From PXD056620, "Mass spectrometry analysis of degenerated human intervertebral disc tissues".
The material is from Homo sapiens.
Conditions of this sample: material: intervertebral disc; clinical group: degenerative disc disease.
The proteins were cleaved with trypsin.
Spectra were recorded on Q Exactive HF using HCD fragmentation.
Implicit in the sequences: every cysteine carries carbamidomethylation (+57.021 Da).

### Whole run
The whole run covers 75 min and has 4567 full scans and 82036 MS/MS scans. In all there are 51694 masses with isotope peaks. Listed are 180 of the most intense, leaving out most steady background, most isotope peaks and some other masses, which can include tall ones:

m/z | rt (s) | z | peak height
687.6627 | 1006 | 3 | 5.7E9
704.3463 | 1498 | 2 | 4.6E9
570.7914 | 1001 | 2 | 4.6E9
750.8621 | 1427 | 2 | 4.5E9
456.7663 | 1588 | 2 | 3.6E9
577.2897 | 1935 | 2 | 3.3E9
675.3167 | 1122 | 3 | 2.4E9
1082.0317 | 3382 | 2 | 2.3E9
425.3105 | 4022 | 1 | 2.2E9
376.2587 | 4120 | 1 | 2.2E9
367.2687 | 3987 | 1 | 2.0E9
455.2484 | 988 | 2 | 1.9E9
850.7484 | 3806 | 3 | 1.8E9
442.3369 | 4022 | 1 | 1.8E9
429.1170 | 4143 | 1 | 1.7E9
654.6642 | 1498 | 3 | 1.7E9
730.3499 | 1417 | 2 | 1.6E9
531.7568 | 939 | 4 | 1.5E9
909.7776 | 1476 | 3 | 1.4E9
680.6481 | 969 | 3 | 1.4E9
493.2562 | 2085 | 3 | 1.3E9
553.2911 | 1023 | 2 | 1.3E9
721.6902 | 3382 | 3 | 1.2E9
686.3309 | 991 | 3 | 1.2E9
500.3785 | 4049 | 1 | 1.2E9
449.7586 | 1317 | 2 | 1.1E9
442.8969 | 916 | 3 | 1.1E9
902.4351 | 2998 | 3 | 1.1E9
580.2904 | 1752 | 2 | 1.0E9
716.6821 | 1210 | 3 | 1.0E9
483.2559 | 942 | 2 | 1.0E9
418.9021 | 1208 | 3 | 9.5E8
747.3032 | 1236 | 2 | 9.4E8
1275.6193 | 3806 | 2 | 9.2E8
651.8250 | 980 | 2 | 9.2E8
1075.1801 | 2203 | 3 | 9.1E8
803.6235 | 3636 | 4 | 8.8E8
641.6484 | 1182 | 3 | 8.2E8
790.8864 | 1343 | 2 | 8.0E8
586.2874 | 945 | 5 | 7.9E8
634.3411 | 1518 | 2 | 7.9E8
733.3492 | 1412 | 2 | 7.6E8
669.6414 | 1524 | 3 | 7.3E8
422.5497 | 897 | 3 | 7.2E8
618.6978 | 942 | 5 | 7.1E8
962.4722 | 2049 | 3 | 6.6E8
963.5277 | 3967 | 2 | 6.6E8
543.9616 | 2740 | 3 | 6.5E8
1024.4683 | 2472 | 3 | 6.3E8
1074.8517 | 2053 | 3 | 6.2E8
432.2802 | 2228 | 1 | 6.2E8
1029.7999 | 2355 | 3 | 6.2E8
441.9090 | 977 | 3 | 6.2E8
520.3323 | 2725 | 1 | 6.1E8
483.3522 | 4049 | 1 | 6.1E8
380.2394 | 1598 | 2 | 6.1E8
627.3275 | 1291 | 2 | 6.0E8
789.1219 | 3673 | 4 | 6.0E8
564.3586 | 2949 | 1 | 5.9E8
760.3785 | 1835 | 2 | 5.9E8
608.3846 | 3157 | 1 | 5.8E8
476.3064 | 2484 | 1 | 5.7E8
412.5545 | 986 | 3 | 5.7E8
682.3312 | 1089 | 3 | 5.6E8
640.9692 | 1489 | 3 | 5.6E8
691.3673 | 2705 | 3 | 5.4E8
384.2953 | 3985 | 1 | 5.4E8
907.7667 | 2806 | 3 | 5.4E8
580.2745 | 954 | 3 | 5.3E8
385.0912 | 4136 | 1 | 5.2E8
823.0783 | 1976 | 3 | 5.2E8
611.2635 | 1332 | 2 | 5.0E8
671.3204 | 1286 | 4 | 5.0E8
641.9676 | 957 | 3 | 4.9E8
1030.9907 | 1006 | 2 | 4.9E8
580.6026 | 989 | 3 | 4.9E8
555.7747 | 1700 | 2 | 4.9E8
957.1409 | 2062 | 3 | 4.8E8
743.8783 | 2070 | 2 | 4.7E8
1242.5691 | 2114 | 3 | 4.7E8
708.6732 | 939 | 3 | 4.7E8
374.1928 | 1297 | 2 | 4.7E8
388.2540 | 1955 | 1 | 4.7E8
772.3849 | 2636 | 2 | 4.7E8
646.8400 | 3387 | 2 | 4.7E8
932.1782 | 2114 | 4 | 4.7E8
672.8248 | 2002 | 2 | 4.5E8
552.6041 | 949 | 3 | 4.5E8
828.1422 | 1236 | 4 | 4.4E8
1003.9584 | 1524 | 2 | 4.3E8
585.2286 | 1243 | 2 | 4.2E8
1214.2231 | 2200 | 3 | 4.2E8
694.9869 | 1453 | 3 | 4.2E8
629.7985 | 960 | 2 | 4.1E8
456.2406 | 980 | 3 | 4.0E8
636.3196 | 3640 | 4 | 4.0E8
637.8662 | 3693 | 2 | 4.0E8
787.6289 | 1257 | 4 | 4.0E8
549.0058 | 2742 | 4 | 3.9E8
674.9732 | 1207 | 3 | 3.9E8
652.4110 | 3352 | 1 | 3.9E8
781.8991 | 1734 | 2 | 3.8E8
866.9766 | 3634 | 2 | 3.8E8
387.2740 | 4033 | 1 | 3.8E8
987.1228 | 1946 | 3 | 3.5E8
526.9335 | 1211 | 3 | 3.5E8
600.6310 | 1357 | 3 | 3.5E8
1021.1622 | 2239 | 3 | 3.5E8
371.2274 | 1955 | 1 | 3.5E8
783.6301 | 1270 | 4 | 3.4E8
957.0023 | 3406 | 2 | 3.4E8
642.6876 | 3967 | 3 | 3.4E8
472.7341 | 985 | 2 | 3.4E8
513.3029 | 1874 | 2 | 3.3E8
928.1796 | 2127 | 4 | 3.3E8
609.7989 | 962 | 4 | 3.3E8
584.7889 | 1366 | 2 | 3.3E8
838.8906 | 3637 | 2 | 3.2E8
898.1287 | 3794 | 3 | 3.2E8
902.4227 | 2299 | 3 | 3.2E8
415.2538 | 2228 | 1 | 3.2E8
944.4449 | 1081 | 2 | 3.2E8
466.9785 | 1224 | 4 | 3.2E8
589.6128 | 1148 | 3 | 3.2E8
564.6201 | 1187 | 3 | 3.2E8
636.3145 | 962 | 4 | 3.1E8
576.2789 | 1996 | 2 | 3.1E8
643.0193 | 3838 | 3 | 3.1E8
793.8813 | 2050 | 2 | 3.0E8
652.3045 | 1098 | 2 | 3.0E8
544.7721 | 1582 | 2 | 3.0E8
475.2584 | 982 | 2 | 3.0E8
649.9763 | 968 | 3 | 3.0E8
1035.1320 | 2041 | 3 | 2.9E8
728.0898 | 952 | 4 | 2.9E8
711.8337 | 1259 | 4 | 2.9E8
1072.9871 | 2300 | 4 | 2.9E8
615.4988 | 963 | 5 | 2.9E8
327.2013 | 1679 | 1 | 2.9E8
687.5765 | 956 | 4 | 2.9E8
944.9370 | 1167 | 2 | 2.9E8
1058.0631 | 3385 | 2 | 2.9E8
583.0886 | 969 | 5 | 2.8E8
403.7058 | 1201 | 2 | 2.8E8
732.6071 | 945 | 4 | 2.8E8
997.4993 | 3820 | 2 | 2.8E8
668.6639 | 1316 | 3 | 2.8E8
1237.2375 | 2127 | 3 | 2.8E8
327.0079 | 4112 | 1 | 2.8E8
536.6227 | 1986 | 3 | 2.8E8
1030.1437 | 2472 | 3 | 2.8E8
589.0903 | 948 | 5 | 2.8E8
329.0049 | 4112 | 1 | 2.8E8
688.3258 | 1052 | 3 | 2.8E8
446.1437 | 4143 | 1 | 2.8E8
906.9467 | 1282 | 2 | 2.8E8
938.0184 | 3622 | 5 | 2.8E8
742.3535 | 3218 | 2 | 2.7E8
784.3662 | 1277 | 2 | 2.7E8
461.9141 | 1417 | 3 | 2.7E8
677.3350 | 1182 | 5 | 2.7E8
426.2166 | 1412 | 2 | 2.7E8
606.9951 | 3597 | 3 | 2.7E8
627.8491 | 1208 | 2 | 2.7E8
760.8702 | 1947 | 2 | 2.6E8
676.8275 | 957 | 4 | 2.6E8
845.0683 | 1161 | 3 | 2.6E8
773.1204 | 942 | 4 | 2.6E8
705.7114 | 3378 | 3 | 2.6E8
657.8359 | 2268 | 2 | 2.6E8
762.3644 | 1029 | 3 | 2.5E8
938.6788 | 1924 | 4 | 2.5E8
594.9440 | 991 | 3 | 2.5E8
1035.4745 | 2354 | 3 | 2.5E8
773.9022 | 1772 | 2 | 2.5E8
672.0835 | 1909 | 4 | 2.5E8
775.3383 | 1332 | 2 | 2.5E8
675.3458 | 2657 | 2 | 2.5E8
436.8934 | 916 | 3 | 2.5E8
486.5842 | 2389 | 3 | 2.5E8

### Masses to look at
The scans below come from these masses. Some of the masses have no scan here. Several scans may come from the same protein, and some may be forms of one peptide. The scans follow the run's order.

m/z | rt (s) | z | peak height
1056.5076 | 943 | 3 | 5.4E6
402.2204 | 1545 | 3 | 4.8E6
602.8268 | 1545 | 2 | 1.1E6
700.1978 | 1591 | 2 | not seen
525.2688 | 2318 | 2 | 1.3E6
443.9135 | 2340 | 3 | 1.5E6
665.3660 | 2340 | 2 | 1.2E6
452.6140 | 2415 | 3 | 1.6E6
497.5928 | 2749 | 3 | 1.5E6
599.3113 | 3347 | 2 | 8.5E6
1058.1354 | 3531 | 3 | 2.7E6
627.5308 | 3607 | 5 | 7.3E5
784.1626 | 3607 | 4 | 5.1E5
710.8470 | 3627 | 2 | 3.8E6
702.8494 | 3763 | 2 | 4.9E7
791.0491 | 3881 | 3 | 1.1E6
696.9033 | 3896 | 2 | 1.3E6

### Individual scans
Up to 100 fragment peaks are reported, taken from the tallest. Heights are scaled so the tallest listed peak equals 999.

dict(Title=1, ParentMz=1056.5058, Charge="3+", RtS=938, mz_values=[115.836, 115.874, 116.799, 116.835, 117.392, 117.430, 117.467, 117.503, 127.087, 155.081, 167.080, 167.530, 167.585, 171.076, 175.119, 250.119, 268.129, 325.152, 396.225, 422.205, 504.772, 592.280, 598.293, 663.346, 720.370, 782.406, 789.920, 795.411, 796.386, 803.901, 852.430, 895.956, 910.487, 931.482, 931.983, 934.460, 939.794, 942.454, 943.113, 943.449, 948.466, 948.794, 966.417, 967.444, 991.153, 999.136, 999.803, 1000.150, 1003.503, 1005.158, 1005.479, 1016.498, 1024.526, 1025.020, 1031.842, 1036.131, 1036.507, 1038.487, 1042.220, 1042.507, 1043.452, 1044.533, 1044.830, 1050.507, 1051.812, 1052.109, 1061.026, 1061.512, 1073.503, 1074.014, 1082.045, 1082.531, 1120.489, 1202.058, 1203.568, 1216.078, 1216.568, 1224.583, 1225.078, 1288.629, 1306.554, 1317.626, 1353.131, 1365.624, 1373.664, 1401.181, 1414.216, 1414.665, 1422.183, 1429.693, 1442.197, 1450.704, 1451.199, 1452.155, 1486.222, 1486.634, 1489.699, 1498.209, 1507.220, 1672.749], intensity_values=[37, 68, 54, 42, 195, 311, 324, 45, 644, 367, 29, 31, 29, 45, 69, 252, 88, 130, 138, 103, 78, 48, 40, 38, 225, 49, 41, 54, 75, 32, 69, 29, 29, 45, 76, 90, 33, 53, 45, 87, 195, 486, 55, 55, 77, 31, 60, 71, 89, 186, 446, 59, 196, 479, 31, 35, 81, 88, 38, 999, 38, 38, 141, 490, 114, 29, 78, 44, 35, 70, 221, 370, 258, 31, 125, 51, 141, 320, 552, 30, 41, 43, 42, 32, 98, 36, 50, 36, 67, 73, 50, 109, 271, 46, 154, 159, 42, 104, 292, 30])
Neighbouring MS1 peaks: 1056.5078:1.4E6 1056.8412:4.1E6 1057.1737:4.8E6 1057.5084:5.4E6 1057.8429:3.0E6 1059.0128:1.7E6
Assignment: GPP(ox)GPP(ox)GKAGPP(ox)GPNGAP(ox)GEPQPCLTGPRTCK (prob. 30%)
From: Ficolin-2 (FCN2, Q15485), if the peptide is right
What each peak is:
127.087	a(2)
155.081	b(2)
250.119	b(3)-H2O
268.129	b(3)
325.152	b(4)
396.225	internal-PP(ox)GK
422.205	b(5)
592.280	b(7)
598.293	b(14)-NH3^2
720.370	b(8)
1038.487	b(23)^2
1050.507	prec-H2O^3
1216.078	y(24)-NH3^2
1216.568	b(26)-H2O^2
1224.583	y(24)^2
1225.078	y(24)^2 M+1
1288.629	y(25)^2
1317.626	y(11)
1373.664	y(27)^2
1414.665	y(12)
1422.183	y(28)^2
1442.197	y(29)-NH3^2
1450.704	y(29)^2
1451.199	y(29)^2 M+1
1498.209	y(30)-H2O^2
1507.220	y(30)^2

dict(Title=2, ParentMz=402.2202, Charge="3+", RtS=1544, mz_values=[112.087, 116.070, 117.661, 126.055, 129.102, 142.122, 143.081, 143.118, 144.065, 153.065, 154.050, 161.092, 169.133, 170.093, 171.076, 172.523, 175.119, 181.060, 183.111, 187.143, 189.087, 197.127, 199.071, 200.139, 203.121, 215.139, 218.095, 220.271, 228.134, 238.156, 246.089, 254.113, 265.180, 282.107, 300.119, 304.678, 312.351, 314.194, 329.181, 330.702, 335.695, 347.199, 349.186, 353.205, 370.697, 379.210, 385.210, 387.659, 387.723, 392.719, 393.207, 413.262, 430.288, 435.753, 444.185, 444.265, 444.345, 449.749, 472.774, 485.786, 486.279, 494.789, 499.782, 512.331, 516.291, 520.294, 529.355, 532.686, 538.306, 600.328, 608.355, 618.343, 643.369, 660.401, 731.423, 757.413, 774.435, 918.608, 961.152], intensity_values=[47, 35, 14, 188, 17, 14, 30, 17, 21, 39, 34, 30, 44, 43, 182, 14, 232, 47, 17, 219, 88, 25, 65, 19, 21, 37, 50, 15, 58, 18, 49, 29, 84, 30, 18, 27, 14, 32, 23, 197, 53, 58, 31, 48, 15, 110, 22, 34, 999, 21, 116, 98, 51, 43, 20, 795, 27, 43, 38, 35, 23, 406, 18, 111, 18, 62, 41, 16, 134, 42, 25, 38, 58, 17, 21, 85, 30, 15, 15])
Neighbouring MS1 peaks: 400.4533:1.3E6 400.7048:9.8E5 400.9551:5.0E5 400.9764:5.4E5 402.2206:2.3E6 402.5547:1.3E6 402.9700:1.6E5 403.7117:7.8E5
Assignment: ESTLNMVVRR (prob. 99%)
From: Serine protease HTRA1 (HTRA1, Q92743)
What each peak is:
112.087	imm R-NH3
175.119	y(1)
187.143	internal-TL-CO
189.087	a(2)
197.127	internal-TL-H2O
199.071	b(2)-H2O
200.139	internal-LN-CO
215.139	internal-TL
218.095	internal-NM-CO
228.134	internal-LN
246.089	internal-NM
265.180	y(4)^2
300.119	b(3)-H2O
314.194	y(2)-NH3
329.181	internal-TLN
330.702	y(5)^2
379.210	y(6)-NH3^2
387.723	y(6)^2
413.262	y(3)-NH3
430.288	y(3)
435.753	y(7)-NH3^2
444.265	y(7)^2
485.786	y(8)-H2O^2
486.279	y(8)-NH3^2
494.789	y(8)^2
512.331	y(4)-NH3
529.355	y(4)
538.306	y(9)^2
643.369	y(5)-NH3
660.401	y(5)
757.413	y(6)-NH3
774.435	y(6)

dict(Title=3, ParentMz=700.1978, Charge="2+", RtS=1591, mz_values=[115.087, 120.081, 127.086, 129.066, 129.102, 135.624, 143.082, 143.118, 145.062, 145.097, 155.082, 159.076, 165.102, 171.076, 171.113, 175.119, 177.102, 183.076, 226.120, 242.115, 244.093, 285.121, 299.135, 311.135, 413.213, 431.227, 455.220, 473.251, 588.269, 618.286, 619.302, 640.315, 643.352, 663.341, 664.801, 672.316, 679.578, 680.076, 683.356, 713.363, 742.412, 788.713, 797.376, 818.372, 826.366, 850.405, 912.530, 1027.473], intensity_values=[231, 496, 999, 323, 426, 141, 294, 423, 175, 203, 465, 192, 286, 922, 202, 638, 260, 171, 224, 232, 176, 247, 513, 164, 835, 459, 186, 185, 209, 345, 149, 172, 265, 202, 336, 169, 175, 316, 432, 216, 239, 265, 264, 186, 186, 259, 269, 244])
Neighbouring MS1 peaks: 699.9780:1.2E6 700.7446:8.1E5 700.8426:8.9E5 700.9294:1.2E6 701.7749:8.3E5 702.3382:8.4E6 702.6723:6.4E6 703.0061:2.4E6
Assignment: unidentified

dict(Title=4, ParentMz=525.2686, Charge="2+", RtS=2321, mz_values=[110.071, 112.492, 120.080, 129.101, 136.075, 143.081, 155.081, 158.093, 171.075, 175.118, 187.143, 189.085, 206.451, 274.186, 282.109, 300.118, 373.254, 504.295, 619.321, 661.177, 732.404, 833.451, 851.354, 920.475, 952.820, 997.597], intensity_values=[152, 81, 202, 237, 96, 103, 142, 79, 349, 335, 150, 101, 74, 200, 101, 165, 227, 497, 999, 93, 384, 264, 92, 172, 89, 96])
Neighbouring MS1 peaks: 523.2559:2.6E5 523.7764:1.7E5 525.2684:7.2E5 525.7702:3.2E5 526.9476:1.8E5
Assignment: ESTLN(deam)MVVR (prob. 99%)
From: Serine protease HTRA1 (HTRA1, Q92743)
What each peak is:
158.093	y(1)-NH3
175.118	y(1)
189.085	a(2)
274.186	y(2)
300.118	b(3)-H2O
373.254	y(3)
504.295	y(4)
619.321	y(5)
732.404	y(6)
833.451	y(7)
920.475	y(8)

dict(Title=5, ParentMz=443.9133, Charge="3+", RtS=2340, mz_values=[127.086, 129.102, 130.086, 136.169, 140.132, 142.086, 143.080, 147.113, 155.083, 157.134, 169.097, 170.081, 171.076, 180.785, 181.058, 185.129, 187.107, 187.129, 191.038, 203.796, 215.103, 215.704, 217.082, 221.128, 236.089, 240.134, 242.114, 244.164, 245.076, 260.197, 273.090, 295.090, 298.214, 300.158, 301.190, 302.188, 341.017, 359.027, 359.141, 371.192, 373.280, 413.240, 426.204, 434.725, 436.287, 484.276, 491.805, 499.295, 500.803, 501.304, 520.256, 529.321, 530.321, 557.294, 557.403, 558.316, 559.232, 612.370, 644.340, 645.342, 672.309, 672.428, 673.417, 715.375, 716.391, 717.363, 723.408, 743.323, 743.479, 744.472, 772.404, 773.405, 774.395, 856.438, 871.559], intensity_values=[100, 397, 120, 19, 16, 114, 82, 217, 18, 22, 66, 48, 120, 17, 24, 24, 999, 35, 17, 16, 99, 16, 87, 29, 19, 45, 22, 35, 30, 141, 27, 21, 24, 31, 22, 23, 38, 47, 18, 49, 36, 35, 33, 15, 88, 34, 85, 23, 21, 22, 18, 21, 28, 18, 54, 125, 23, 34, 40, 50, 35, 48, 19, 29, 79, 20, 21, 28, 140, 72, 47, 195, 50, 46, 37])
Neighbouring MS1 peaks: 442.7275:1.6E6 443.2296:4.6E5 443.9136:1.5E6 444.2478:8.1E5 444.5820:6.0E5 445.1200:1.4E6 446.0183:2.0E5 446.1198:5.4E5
Assignment: DVDEKADIALIK (prob. 99%)
From: Serine protease HTRA1 (HTRA1, Q92743)
What each peak is:
129.102	y(1)-H2O
130.086	y(1)-NH3
147.113	y(1)
157.134	internal-IA-CO
185.129	internal-IA
187.107	a(2)
215.103	b(2)
217.082	internal-DE-CO
245.076	internal-DE
260.197	y(2)
298.214	internal-IAL
371.192	internal-ADIA
373.280	y(3)
413.240	internal-DIAL
436.287	y(8)^2
491.805	y(9)-H2O^2
500.803	y(9)^2
501.304	y(9)^2 M+1
557.403	y(5)
558.316	y(10)^2
672.428	y(6)
743.479	y(7)
871.559	y(8)

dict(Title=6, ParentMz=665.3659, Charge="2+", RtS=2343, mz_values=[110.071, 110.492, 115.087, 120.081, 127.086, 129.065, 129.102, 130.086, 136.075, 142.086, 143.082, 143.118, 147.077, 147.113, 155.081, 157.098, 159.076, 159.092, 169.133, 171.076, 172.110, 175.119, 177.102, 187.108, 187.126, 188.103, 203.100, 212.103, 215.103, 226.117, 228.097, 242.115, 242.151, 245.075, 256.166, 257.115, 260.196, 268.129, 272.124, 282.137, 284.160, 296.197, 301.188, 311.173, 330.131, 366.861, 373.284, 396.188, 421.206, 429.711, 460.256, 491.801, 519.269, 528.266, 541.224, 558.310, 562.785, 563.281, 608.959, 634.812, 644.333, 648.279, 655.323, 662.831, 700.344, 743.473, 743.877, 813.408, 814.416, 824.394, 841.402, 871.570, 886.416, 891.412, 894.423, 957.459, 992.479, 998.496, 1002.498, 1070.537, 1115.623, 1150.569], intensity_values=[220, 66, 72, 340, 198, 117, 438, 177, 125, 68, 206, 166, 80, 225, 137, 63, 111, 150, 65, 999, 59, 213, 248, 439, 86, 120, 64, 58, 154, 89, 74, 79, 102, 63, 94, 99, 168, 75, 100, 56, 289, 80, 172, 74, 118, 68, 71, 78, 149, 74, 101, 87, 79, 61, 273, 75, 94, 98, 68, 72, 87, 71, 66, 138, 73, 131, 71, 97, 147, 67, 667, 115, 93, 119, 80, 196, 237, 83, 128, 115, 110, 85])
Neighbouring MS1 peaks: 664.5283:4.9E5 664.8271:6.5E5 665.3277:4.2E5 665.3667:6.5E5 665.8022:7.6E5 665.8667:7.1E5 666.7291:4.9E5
Same neutral mass as scan 5, in a different charge state and at about the same time. The peaks in common include that scan's b(2), y(1), y(2), y(3), y(7), y(8) and y(10)^2.
Assignment: DVDEKADIALIK (prob. 99%)
From: Serine protease HTRA1 (HTRA1, Q92743)
What each peak is:
129.102	y(1)-H2O
130.086	y(1)-NH3
147.113	y(1)
187.108	a(2)
215.103	b(2)
260.196	y(2)
330.131	b(3)
373.284	y(3)
491.801	y(9)-H2O^2
558.310	y(10)^2
743.473	y(7)
871.570	y(8)
886.416	b(8)
957.459	b(9)
1070.537	b(10)
1115.623	y(10)

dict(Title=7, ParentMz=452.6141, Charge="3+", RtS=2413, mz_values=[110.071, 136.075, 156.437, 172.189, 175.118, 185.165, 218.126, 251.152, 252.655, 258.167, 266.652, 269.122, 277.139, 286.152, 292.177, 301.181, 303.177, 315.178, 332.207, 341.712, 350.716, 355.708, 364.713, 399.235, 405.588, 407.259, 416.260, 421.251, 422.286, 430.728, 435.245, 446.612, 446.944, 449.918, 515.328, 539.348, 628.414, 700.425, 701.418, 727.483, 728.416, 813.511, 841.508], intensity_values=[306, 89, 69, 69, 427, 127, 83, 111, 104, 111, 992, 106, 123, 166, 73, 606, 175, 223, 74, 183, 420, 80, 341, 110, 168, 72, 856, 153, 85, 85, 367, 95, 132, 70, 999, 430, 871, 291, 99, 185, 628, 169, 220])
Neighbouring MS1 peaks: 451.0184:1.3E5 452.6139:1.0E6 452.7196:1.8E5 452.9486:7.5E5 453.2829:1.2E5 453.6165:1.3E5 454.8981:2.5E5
Assignment: (fo)-LHRPPVIVLQR (prob. 90%)
From: Serine protease HTRA1 (HTRA1, Q92743)
What each peak is:
110.071	imm H
175.118	y(1)
218.126	b(3)^2
251.152	a(2)
258.167	y(4)^2
266.652	b(4)^2
286.152	y(2)-NH3
303.177	y(2)
315.178	b(5)^2
355.708	b(6)-H2O^2
364.713	b(6)^2
399.235	y(3)-NH3
405.588	y(10)^3
416.260	y(3)
421.251	b(7)^2
435.245	b(3)
446.612	prec-H2O^3
446.944	prec-H2O^3 M+1
515.328	y(4)
539.348	y(9)^2
628.414	y(5)
700.425	a(6)
727.483	y(6)
728.416	b(6)
813.511	a(7)
841.508	b(7)

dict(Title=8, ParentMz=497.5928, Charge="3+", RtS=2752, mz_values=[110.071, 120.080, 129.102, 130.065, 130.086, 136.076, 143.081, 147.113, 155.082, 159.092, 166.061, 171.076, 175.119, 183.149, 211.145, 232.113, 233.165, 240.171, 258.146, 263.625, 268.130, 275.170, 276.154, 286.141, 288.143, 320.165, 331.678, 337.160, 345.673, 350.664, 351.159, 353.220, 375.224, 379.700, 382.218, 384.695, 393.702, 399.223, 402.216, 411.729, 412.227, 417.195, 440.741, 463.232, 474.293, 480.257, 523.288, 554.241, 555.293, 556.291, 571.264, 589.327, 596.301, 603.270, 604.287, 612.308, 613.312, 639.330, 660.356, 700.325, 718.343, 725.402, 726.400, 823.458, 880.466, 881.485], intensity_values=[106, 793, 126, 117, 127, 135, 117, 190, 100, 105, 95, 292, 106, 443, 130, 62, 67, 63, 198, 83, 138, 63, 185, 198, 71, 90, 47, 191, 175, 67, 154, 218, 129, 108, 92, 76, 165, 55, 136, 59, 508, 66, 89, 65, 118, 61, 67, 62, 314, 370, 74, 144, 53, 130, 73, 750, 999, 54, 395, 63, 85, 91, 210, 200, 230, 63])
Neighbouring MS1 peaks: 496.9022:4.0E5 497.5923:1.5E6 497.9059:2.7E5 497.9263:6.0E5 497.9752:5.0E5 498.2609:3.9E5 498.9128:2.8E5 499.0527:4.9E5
Assignment: (fo)-HKYNFIADVVEK (prob. 80%); else HK(fo)YNFIADVVEK (prob. 5%)
These differ only in where the modification sits.
From: Serine protease HTRA1 (HTRA1, Q92743)
What each peak is (best match):
110.071	imm H
120.080	imm F
129.102	y(1)-H2O
130.086	y(1)-NH3
136.076	imm Y
147.113	y(1)
166.061	b(1)
258.146	y(2)-H2O
276.154	y(2)
286.141	internal-ADV
350.664	b(5)-H2O^2
351.159	b(5)-NH3^2
375.224	y(3)
399.223	internal-IADV
474.293	y(4)
554.241	b(4)-NH3
571.264	b(4)
589.327	y(5)
660.356	y(6)
700.325	b(5)-H2O

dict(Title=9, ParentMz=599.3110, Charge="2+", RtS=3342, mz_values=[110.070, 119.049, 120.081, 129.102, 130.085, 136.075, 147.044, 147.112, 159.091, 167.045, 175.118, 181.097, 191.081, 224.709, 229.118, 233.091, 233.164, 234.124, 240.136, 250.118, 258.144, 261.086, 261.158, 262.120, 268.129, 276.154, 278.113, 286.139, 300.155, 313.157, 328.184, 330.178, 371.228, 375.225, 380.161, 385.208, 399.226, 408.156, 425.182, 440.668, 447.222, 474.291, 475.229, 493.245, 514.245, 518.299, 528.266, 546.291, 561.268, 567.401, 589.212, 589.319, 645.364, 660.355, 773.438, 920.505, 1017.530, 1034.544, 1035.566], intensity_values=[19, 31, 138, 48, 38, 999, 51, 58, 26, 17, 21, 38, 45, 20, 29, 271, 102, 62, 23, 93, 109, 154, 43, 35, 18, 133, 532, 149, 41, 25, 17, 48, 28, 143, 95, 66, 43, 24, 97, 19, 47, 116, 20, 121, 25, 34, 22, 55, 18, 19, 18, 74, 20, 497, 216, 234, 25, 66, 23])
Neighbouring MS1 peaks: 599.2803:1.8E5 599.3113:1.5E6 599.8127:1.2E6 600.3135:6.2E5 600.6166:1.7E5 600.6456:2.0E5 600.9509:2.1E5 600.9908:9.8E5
Assignment: YNFIADVVEK (prob. 99%)
From: Serine protease HTRA1 (HTRA1, Q92743) (or a close relative)
What each peak is:
120.081	imm F
129.102	y(1)-H2O
130.085	y(1)-NH3
136.075	imm Y
147.112	y(1)
229.118	internal-VE
233.164	internal-FI-CO
234.124	internal-NF-CO
250.118	a(2)
258.144	y(2)-H2O
261.086	b(2)-NH3
261.158	internal-FI
262.120	internal-NF
276.154	y(2)
278.113	b(2)
286.139	internal-ADV
300.155	internal-IAD
328.184	internal-VVE
375.225	y(3)
385.208	internal-ADVV
399.226	internal-IADV
408.156	b(3)-NH3
425.182	b(3)
447.222	internal-FIAD
474.291	y(4)
589.319	y(5)
660.355	y(6)
773.438	y(7)
920.505	y(8)
1017.530	y(9)-NH3
1034.544	y(9)

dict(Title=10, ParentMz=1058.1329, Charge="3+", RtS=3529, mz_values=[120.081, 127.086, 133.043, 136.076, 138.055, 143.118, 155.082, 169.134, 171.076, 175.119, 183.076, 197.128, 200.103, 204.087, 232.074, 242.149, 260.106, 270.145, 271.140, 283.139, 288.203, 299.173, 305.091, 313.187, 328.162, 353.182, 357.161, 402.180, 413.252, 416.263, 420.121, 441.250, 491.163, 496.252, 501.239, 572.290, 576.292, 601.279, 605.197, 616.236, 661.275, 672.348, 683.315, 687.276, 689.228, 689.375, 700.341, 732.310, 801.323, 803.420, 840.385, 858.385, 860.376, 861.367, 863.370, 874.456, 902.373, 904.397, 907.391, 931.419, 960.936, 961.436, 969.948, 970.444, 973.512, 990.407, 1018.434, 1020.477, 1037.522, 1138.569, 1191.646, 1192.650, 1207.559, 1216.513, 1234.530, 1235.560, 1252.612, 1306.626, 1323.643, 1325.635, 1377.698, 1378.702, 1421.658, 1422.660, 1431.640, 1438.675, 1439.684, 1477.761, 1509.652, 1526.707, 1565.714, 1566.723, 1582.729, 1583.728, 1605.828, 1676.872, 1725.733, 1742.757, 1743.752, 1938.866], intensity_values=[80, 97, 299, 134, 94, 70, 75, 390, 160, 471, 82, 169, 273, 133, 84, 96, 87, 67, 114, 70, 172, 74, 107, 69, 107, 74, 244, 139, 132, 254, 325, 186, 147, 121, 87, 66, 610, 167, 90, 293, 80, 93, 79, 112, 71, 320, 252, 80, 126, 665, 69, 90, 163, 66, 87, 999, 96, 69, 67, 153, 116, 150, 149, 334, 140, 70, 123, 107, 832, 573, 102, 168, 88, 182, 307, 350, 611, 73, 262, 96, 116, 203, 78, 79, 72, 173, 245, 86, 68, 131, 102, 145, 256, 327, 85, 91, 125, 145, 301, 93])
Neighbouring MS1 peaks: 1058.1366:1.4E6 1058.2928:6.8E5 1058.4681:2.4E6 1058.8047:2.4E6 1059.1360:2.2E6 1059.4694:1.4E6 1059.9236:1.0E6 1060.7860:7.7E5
Assignment: AQAGLCVCASSEPVCGSDANTYANLCQLR (prob. 99%)
From: Serine protease HTRA1 (HTRA1, Q92743)
What each peak is:
133.043	imm C(cam)
136.076	imm Y
169.134	internal-PV-CO
175.119	y(1)
183.076	b(2)-NH3
197.128	internal-PV
200.103	b(2)
232.074	internal-CA
242.149	internal-QL
260.106	internal-CV
271.140	b(3)
288.203	y(2)
299.173	internal-ANL
305.091	internal-CGS
328.162	b(4)
357.161	internal-PVC
402.180	internal-LCQ
413.252	a(5)
416.263	y(3)
420.121	internal-CGSD
441.250	b(5)
576.292	y(4)
601.279	b(6)
616.236	internal-PVCGSD
672.348	y(5)-NH3
683.315	b(7)-NH3
689.375	y(5)
700.341	b(7)
803.420	y(6)
860.376	b(8)
863.370	y(15)-NH3^2
874.456	y(7)
931.419	b(9)
960.936	y(17)-H2O^2
961.436	y(17)-NH3^2
969.948	y(17)^2
970.444	y(17)^2 M+1
1037.522	y(8)
1138.569	y(9)
1216.513	b(12)-H2O
1234.530	b(12)
1252.612	y(10)
1306.626	y(11)-NH3
1323.643	y(11)
1421.658	y(12)-NH3
1422.660	y(12)-NH3 M+1
1438.675	y(12)
1439.684	y(12) M+1
1565.714	y(14)-NH3
1566.723	y(14)-NH3 M+1
1582.729	y(14)
1583.728	y(14) M+1
1725.733	y(15)-NH3
1742.757	y(15)
1743.752	y(15) M+1
1938.866	y(17)

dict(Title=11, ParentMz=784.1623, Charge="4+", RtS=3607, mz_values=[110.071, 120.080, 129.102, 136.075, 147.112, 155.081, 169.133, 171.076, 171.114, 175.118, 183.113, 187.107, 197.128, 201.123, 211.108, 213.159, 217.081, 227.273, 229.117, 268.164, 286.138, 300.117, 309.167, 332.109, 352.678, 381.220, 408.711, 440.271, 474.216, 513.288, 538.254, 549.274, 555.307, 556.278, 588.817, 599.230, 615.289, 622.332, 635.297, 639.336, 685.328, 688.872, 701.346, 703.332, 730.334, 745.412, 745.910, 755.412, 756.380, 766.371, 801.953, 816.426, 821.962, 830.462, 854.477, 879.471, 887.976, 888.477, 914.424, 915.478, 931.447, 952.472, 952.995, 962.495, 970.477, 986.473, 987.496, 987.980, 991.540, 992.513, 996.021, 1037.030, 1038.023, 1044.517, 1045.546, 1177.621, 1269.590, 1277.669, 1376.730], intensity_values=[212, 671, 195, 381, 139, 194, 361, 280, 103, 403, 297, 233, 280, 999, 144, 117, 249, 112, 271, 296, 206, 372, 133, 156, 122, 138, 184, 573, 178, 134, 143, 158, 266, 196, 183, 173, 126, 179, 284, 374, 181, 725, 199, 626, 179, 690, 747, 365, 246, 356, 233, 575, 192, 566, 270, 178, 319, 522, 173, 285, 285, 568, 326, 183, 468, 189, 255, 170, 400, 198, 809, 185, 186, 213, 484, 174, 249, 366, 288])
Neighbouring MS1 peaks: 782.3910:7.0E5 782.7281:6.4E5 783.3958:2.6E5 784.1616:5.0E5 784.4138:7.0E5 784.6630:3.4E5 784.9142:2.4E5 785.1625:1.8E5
Assignment: EVPVASGSGFIVSEDGLIVTNAHVVTN(deam)KHR (prob. 95%)
From: Serine protease HTRA1 (HTRA1, Q92743)
What each peak is:
110.071	imm H
120.080	imm F
169.133	internal-VP-CO
171.114	internal-VA
175.118	y(1)
187.107	internal-VS
197.128	internal-VP
201.123	a(2)
211.108	b(2)-H2O
213.159	internal-IV
217.081	internal-SE
229.117	b(2)
268.164	internal-PVA
286.138	internal-DGL
332.109	internal-SED
440.271	y(3)
588.817	y(10)^2
639.336	y(11)^2
688.872	y(12)^2
745.412	y(13)^2
745.910	y(13)^2 M+1
755.412	y(6)
766.371	b(9)-H2O
801.953	y(14)^2
821.962	y(15)-NH3^2
830.462	y(15)^2
854.477	y(7)
879.471	y(16)-NH3^2
887.976	y(16)^2
888.477	y(16)^2 M+1
931.447	b(10)
987.496	y(18)-NH3^2
991.540	y(8)
996.021	y(18)^2
1037.030	y(19)-NH3^2
1045.546	y(19)^2
1277.669	y(11)
1376.730	y(12)

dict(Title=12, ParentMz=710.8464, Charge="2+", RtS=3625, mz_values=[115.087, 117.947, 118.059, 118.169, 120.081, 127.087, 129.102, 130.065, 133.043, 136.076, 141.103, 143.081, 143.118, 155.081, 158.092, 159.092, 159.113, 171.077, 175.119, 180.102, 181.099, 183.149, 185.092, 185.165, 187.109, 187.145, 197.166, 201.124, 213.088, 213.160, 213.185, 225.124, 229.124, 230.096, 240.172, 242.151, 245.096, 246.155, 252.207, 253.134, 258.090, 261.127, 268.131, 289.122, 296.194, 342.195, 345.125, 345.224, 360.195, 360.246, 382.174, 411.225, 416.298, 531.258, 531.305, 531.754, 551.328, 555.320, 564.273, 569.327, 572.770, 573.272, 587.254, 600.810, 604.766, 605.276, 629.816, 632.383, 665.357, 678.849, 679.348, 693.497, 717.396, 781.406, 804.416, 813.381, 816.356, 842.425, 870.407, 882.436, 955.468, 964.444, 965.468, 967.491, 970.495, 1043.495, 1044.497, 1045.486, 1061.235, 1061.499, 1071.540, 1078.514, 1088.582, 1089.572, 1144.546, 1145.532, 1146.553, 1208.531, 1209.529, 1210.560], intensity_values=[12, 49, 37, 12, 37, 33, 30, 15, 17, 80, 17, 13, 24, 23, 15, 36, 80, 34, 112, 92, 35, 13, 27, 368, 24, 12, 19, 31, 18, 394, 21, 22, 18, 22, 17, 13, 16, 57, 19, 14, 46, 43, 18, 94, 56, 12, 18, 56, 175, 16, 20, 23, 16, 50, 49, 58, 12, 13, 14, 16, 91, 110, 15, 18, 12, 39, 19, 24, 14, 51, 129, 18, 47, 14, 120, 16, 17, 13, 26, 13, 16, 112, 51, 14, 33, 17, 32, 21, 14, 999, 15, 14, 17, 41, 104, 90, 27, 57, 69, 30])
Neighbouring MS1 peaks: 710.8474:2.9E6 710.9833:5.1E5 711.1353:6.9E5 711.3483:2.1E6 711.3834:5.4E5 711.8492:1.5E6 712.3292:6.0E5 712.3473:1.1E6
Assignment: VIM(ox)PCSWWVAR (prob. 99%)
From: Leukocyte cell-derived chemotaxin 1 (CNMD, O75829)
What each peak is:
133.043	imm C(cam)
158.092	y(1)-NH3
159.092	imm W
175.119	y(1)
185.165	a(2)
213.160	b(2)
230.096	internal-PC-CO
245.096	internal-M(ox)P
246.155	y(2)
258.090	internal-PC
261.127	internal-IM(ox)
296.194	b(3)-CH4SO
345.125	internal-PCS
345.224	y(3)
360.195	b(3)
531.258	y(8)^2
531.305	y(4)
572.770	y(9)-CH4SO^2
573.272	y(9)-CH4SO^2 M+1
604.766	y(9)^2
678.849	prec-CH4SO^2
804.416	y(6)
816.356	internal-PCSWWV
964.444	y(7)
1043.495	y(8)-H2O
1061.499	y(8)
1208.531	y(9)
1209.529	y(9) M+1

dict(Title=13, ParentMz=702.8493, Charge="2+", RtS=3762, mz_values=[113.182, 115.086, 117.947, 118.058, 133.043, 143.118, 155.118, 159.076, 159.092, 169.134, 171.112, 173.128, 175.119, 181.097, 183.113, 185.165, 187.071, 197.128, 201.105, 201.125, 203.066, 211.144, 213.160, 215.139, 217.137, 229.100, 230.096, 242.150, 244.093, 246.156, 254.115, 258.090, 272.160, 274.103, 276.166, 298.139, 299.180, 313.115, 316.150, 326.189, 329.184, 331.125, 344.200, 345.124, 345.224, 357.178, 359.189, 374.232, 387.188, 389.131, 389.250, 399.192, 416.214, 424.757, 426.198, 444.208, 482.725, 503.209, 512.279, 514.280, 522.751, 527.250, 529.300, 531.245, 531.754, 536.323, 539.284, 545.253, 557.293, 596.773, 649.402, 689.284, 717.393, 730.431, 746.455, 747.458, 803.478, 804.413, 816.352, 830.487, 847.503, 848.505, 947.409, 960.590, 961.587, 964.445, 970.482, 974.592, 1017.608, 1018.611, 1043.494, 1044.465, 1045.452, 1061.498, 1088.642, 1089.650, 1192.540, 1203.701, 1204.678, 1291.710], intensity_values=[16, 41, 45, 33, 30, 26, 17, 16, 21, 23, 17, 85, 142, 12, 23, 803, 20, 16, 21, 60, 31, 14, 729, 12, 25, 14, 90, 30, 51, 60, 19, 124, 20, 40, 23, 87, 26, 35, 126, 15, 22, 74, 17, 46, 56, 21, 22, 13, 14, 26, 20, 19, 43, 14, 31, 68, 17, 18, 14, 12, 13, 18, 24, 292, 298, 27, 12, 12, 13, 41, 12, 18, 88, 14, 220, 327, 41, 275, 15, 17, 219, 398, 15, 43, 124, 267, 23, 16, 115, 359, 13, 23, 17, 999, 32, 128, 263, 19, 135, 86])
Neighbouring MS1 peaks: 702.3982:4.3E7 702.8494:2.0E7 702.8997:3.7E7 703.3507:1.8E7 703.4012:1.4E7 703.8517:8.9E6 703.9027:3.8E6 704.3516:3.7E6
Compared with scan 12, this peptide measures about 15.99 Da lighter. The peaks in common include scan 12's b(2), y(1), y(2), y(3), y(6), y(7) and y(8). Shifted by that mass, divided by the ion's charge: that scan's b(3) to 344.200, y(9) to 1192.540, y(9)^2 to 596.773.
Assignment: VIMPCSWWVAR (prob. 99%)
From: Leukocyte cell-derived chemotaxin 1 (CNMD, O75829)
What each peak is:
133.043	imm C(cam)
143.118	internal-VA-CO
159.092	imm W
171.112	internal-VA
175.119	y(1)
185.165	a(2)
201.105	internal-MP-CO
213.160	b(2)
229.100	internal-MP
230.096	internal-PC-CO
246.156	y(2)
258.090	internal-PC
326.189	b(3)-H2O
344.200	b(3)
345.124	internal-PCS
345.224	y(3)
389.131	internal-MPC
482.725	y(7)^2
514.280	y(4)-NH3
596.773	y(9)^2
804.413	y(6)
816.352	internal-PCSWWV
964.445	y(7)
1043.494	y(8)-H2O
1044.465	y(8)-NH3
1061.498	y(8)
1192.540	y(9)
Probable co-eluting peptide: LSDAGITPLFLTR [z=2] - b(2) 201.125, y(2) 276.166, b(3) 316.150, b(4) 387.188, y(3) 389.250, b(5) 444.208, b(6) 557.293, y(5) 649.402, y(6) 746.455, y(7) 847.503, y(8) 960.590, y(9) 1017.608, y(10) 1088.642

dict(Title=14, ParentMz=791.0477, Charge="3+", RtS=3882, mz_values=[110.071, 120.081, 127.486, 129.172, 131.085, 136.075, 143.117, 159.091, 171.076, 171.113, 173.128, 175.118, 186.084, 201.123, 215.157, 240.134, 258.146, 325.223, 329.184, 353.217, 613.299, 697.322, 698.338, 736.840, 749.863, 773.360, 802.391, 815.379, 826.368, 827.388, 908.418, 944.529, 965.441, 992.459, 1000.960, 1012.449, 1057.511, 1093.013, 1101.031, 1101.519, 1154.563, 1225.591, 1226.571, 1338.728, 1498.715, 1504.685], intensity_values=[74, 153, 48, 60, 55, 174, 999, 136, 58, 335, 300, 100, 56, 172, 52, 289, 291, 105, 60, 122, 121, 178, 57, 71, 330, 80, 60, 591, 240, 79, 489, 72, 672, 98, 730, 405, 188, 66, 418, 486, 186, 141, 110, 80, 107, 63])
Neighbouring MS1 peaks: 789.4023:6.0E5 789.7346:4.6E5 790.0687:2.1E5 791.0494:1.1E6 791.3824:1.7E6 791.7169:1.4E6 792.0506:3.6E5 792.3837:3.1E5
Assignment: GISLANWMCLAK(me)WESGYNTR (prob. 90%)
From: Lysozyme C (LYZ, P61626)
What each peak is:
136.075	imm Y
143.117	a(2)
159.091	imm W
171.113	b(2)
173.128	internal-IS-CO
175.118	y(1)
201.123	internal-IS
240.134	b(3)-H2O
258.146	b(3)
353.217	b(4)-H2O
613.299	y(10)^2
697.322	y(6)
749.863	y(12)^2
815.379	y(13)^2
826.368	y(7)
908.418	y(14)^2
965.441	y(15)^2
992.459	y(16)-NH3^2
1000.960	y(16)^2
1012.449	y(8)
1057.511	y(17)^2
1101.031	y(18)^2
1154.563	y(9)
1225.591	y(10)
1498.715	y(12)

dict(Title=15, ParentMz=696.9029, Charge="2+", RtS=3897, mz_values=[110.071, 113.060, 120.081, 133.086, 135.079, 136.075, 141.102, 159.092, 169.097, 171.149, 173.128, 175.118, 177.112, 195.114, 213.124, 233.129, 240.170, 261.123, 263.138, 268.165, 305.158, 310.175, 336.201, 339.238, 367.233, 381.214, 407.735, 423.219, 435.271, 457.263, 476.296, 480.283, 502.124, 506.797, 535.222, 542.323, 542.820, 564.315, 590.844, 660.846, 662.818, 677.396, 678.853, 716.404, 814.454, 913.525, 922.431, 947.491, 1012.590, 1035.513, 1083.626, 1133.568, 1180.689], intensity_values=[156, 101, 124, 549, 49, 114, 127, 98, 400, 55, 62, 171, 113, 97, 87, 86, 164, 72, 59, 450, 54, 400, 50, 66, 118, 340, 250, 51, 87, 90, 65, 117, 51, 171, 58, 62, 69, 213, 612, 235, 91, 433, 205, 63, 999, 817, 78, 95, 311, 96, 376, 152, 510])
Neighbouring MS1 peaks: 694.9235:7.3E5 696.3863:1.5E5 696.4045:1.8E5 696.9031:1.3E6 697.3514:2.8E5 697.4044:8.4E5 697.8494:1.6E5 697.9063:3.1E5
Assignment: (fo)-IAPAVVHIELFR (prob. 85%)
From: Serine protease HTRA1 (HTRA1, Q92743)
What each peak is:
110.071	imm H
120.081	imm F
141.102	internal-AP-CO
169.097	internal-AP
175.118	y(1)
195.114	b(2)-H2O
213.124	b(2)
268.165	internal-PAV
305.158	y(2)-NH3
310.175	b(3)
336.201	internal-VVH
367.233	internal-PAVV
381.214	b(4)
407.735	y(6)^2
435.271	y(3)
457.263	y(7)^2
480.283	b(5)
506.797	y(8)^2
542.323	y(9)^2
542.820	y(9)^2 M+1
564.315	y(4)
590.844	y(10)^2
677.396	y(5)
716.404	b(7)
814.454	y(6)
913.525	y(7)
1012.590	y(8)
1083.626	y(9)
1180.689	y(10)

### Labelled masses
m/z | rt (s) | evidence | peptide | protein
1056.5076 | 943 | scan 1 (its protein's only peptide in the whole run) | GPP(ox)GPP(ox)GKAGPP(ox)GPNGAP(ox)GEPQPCLTGPRTCK (only a guess) | FCN2, if the peptide is right (rests on one peptide)
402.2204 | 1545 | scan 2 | ESTLNMVVRR | HTRA1
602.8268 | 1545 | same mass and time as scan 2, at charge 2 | ESTLNMVVRR | HTRA1
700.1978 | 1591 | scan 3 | no label | -
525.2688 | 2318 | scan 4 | ESTLN(deam)MVVR | HTRA1
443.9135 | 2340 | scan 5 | DVDEKADIALIK | HTRA1
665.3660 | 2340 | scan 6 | DVDEKADIALIK | HTRA1
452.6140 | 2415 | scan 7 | (fo)-LHRPPVIVLQR | HTRA1
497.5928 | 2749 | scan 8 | (fo)-HKYNFIADVVEK (site uncertain) | HTRA1
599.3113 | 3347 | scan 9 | YNFIADVVEK | HTRA1 (or a close relative)
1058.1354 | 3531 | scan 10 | AQAGLCVCASSEPVCGSDANTYANLCQLR | HTRA1
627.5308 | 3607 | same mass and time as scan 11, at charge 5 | EVPVASGSGFIVSEDGLIVTNAHVVTN(deam)KHR | HTRA1
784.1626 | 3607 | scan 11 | EVPVASGSGFIVSEDGLIVTNAHVVTN(deam)KHR | HTRA1
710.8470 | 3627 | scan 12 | VIM(ox)PCSWWVAR | CNMD
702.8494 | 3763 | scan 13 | VIMPCSWWVAR | CNMD
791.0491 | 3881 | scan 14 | GISLANWMCLAK(me)WESGYNTR | LYZ
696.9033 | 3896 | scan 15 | (fo)-IAPAVVHIELFR | HTRA1

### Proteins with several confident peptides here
- Scans 2, 4, 5, 6, 7, 8, 9, 10, 11 and 15: 9 peptides of Serine protease HTRA1 (HTRA1, Q92743). These scans cover residues 105-133, 142-152, 167-190, 198-227, 244-255 and 455-464 of its 480 residues. 1 of the peptides could also come from a close relative.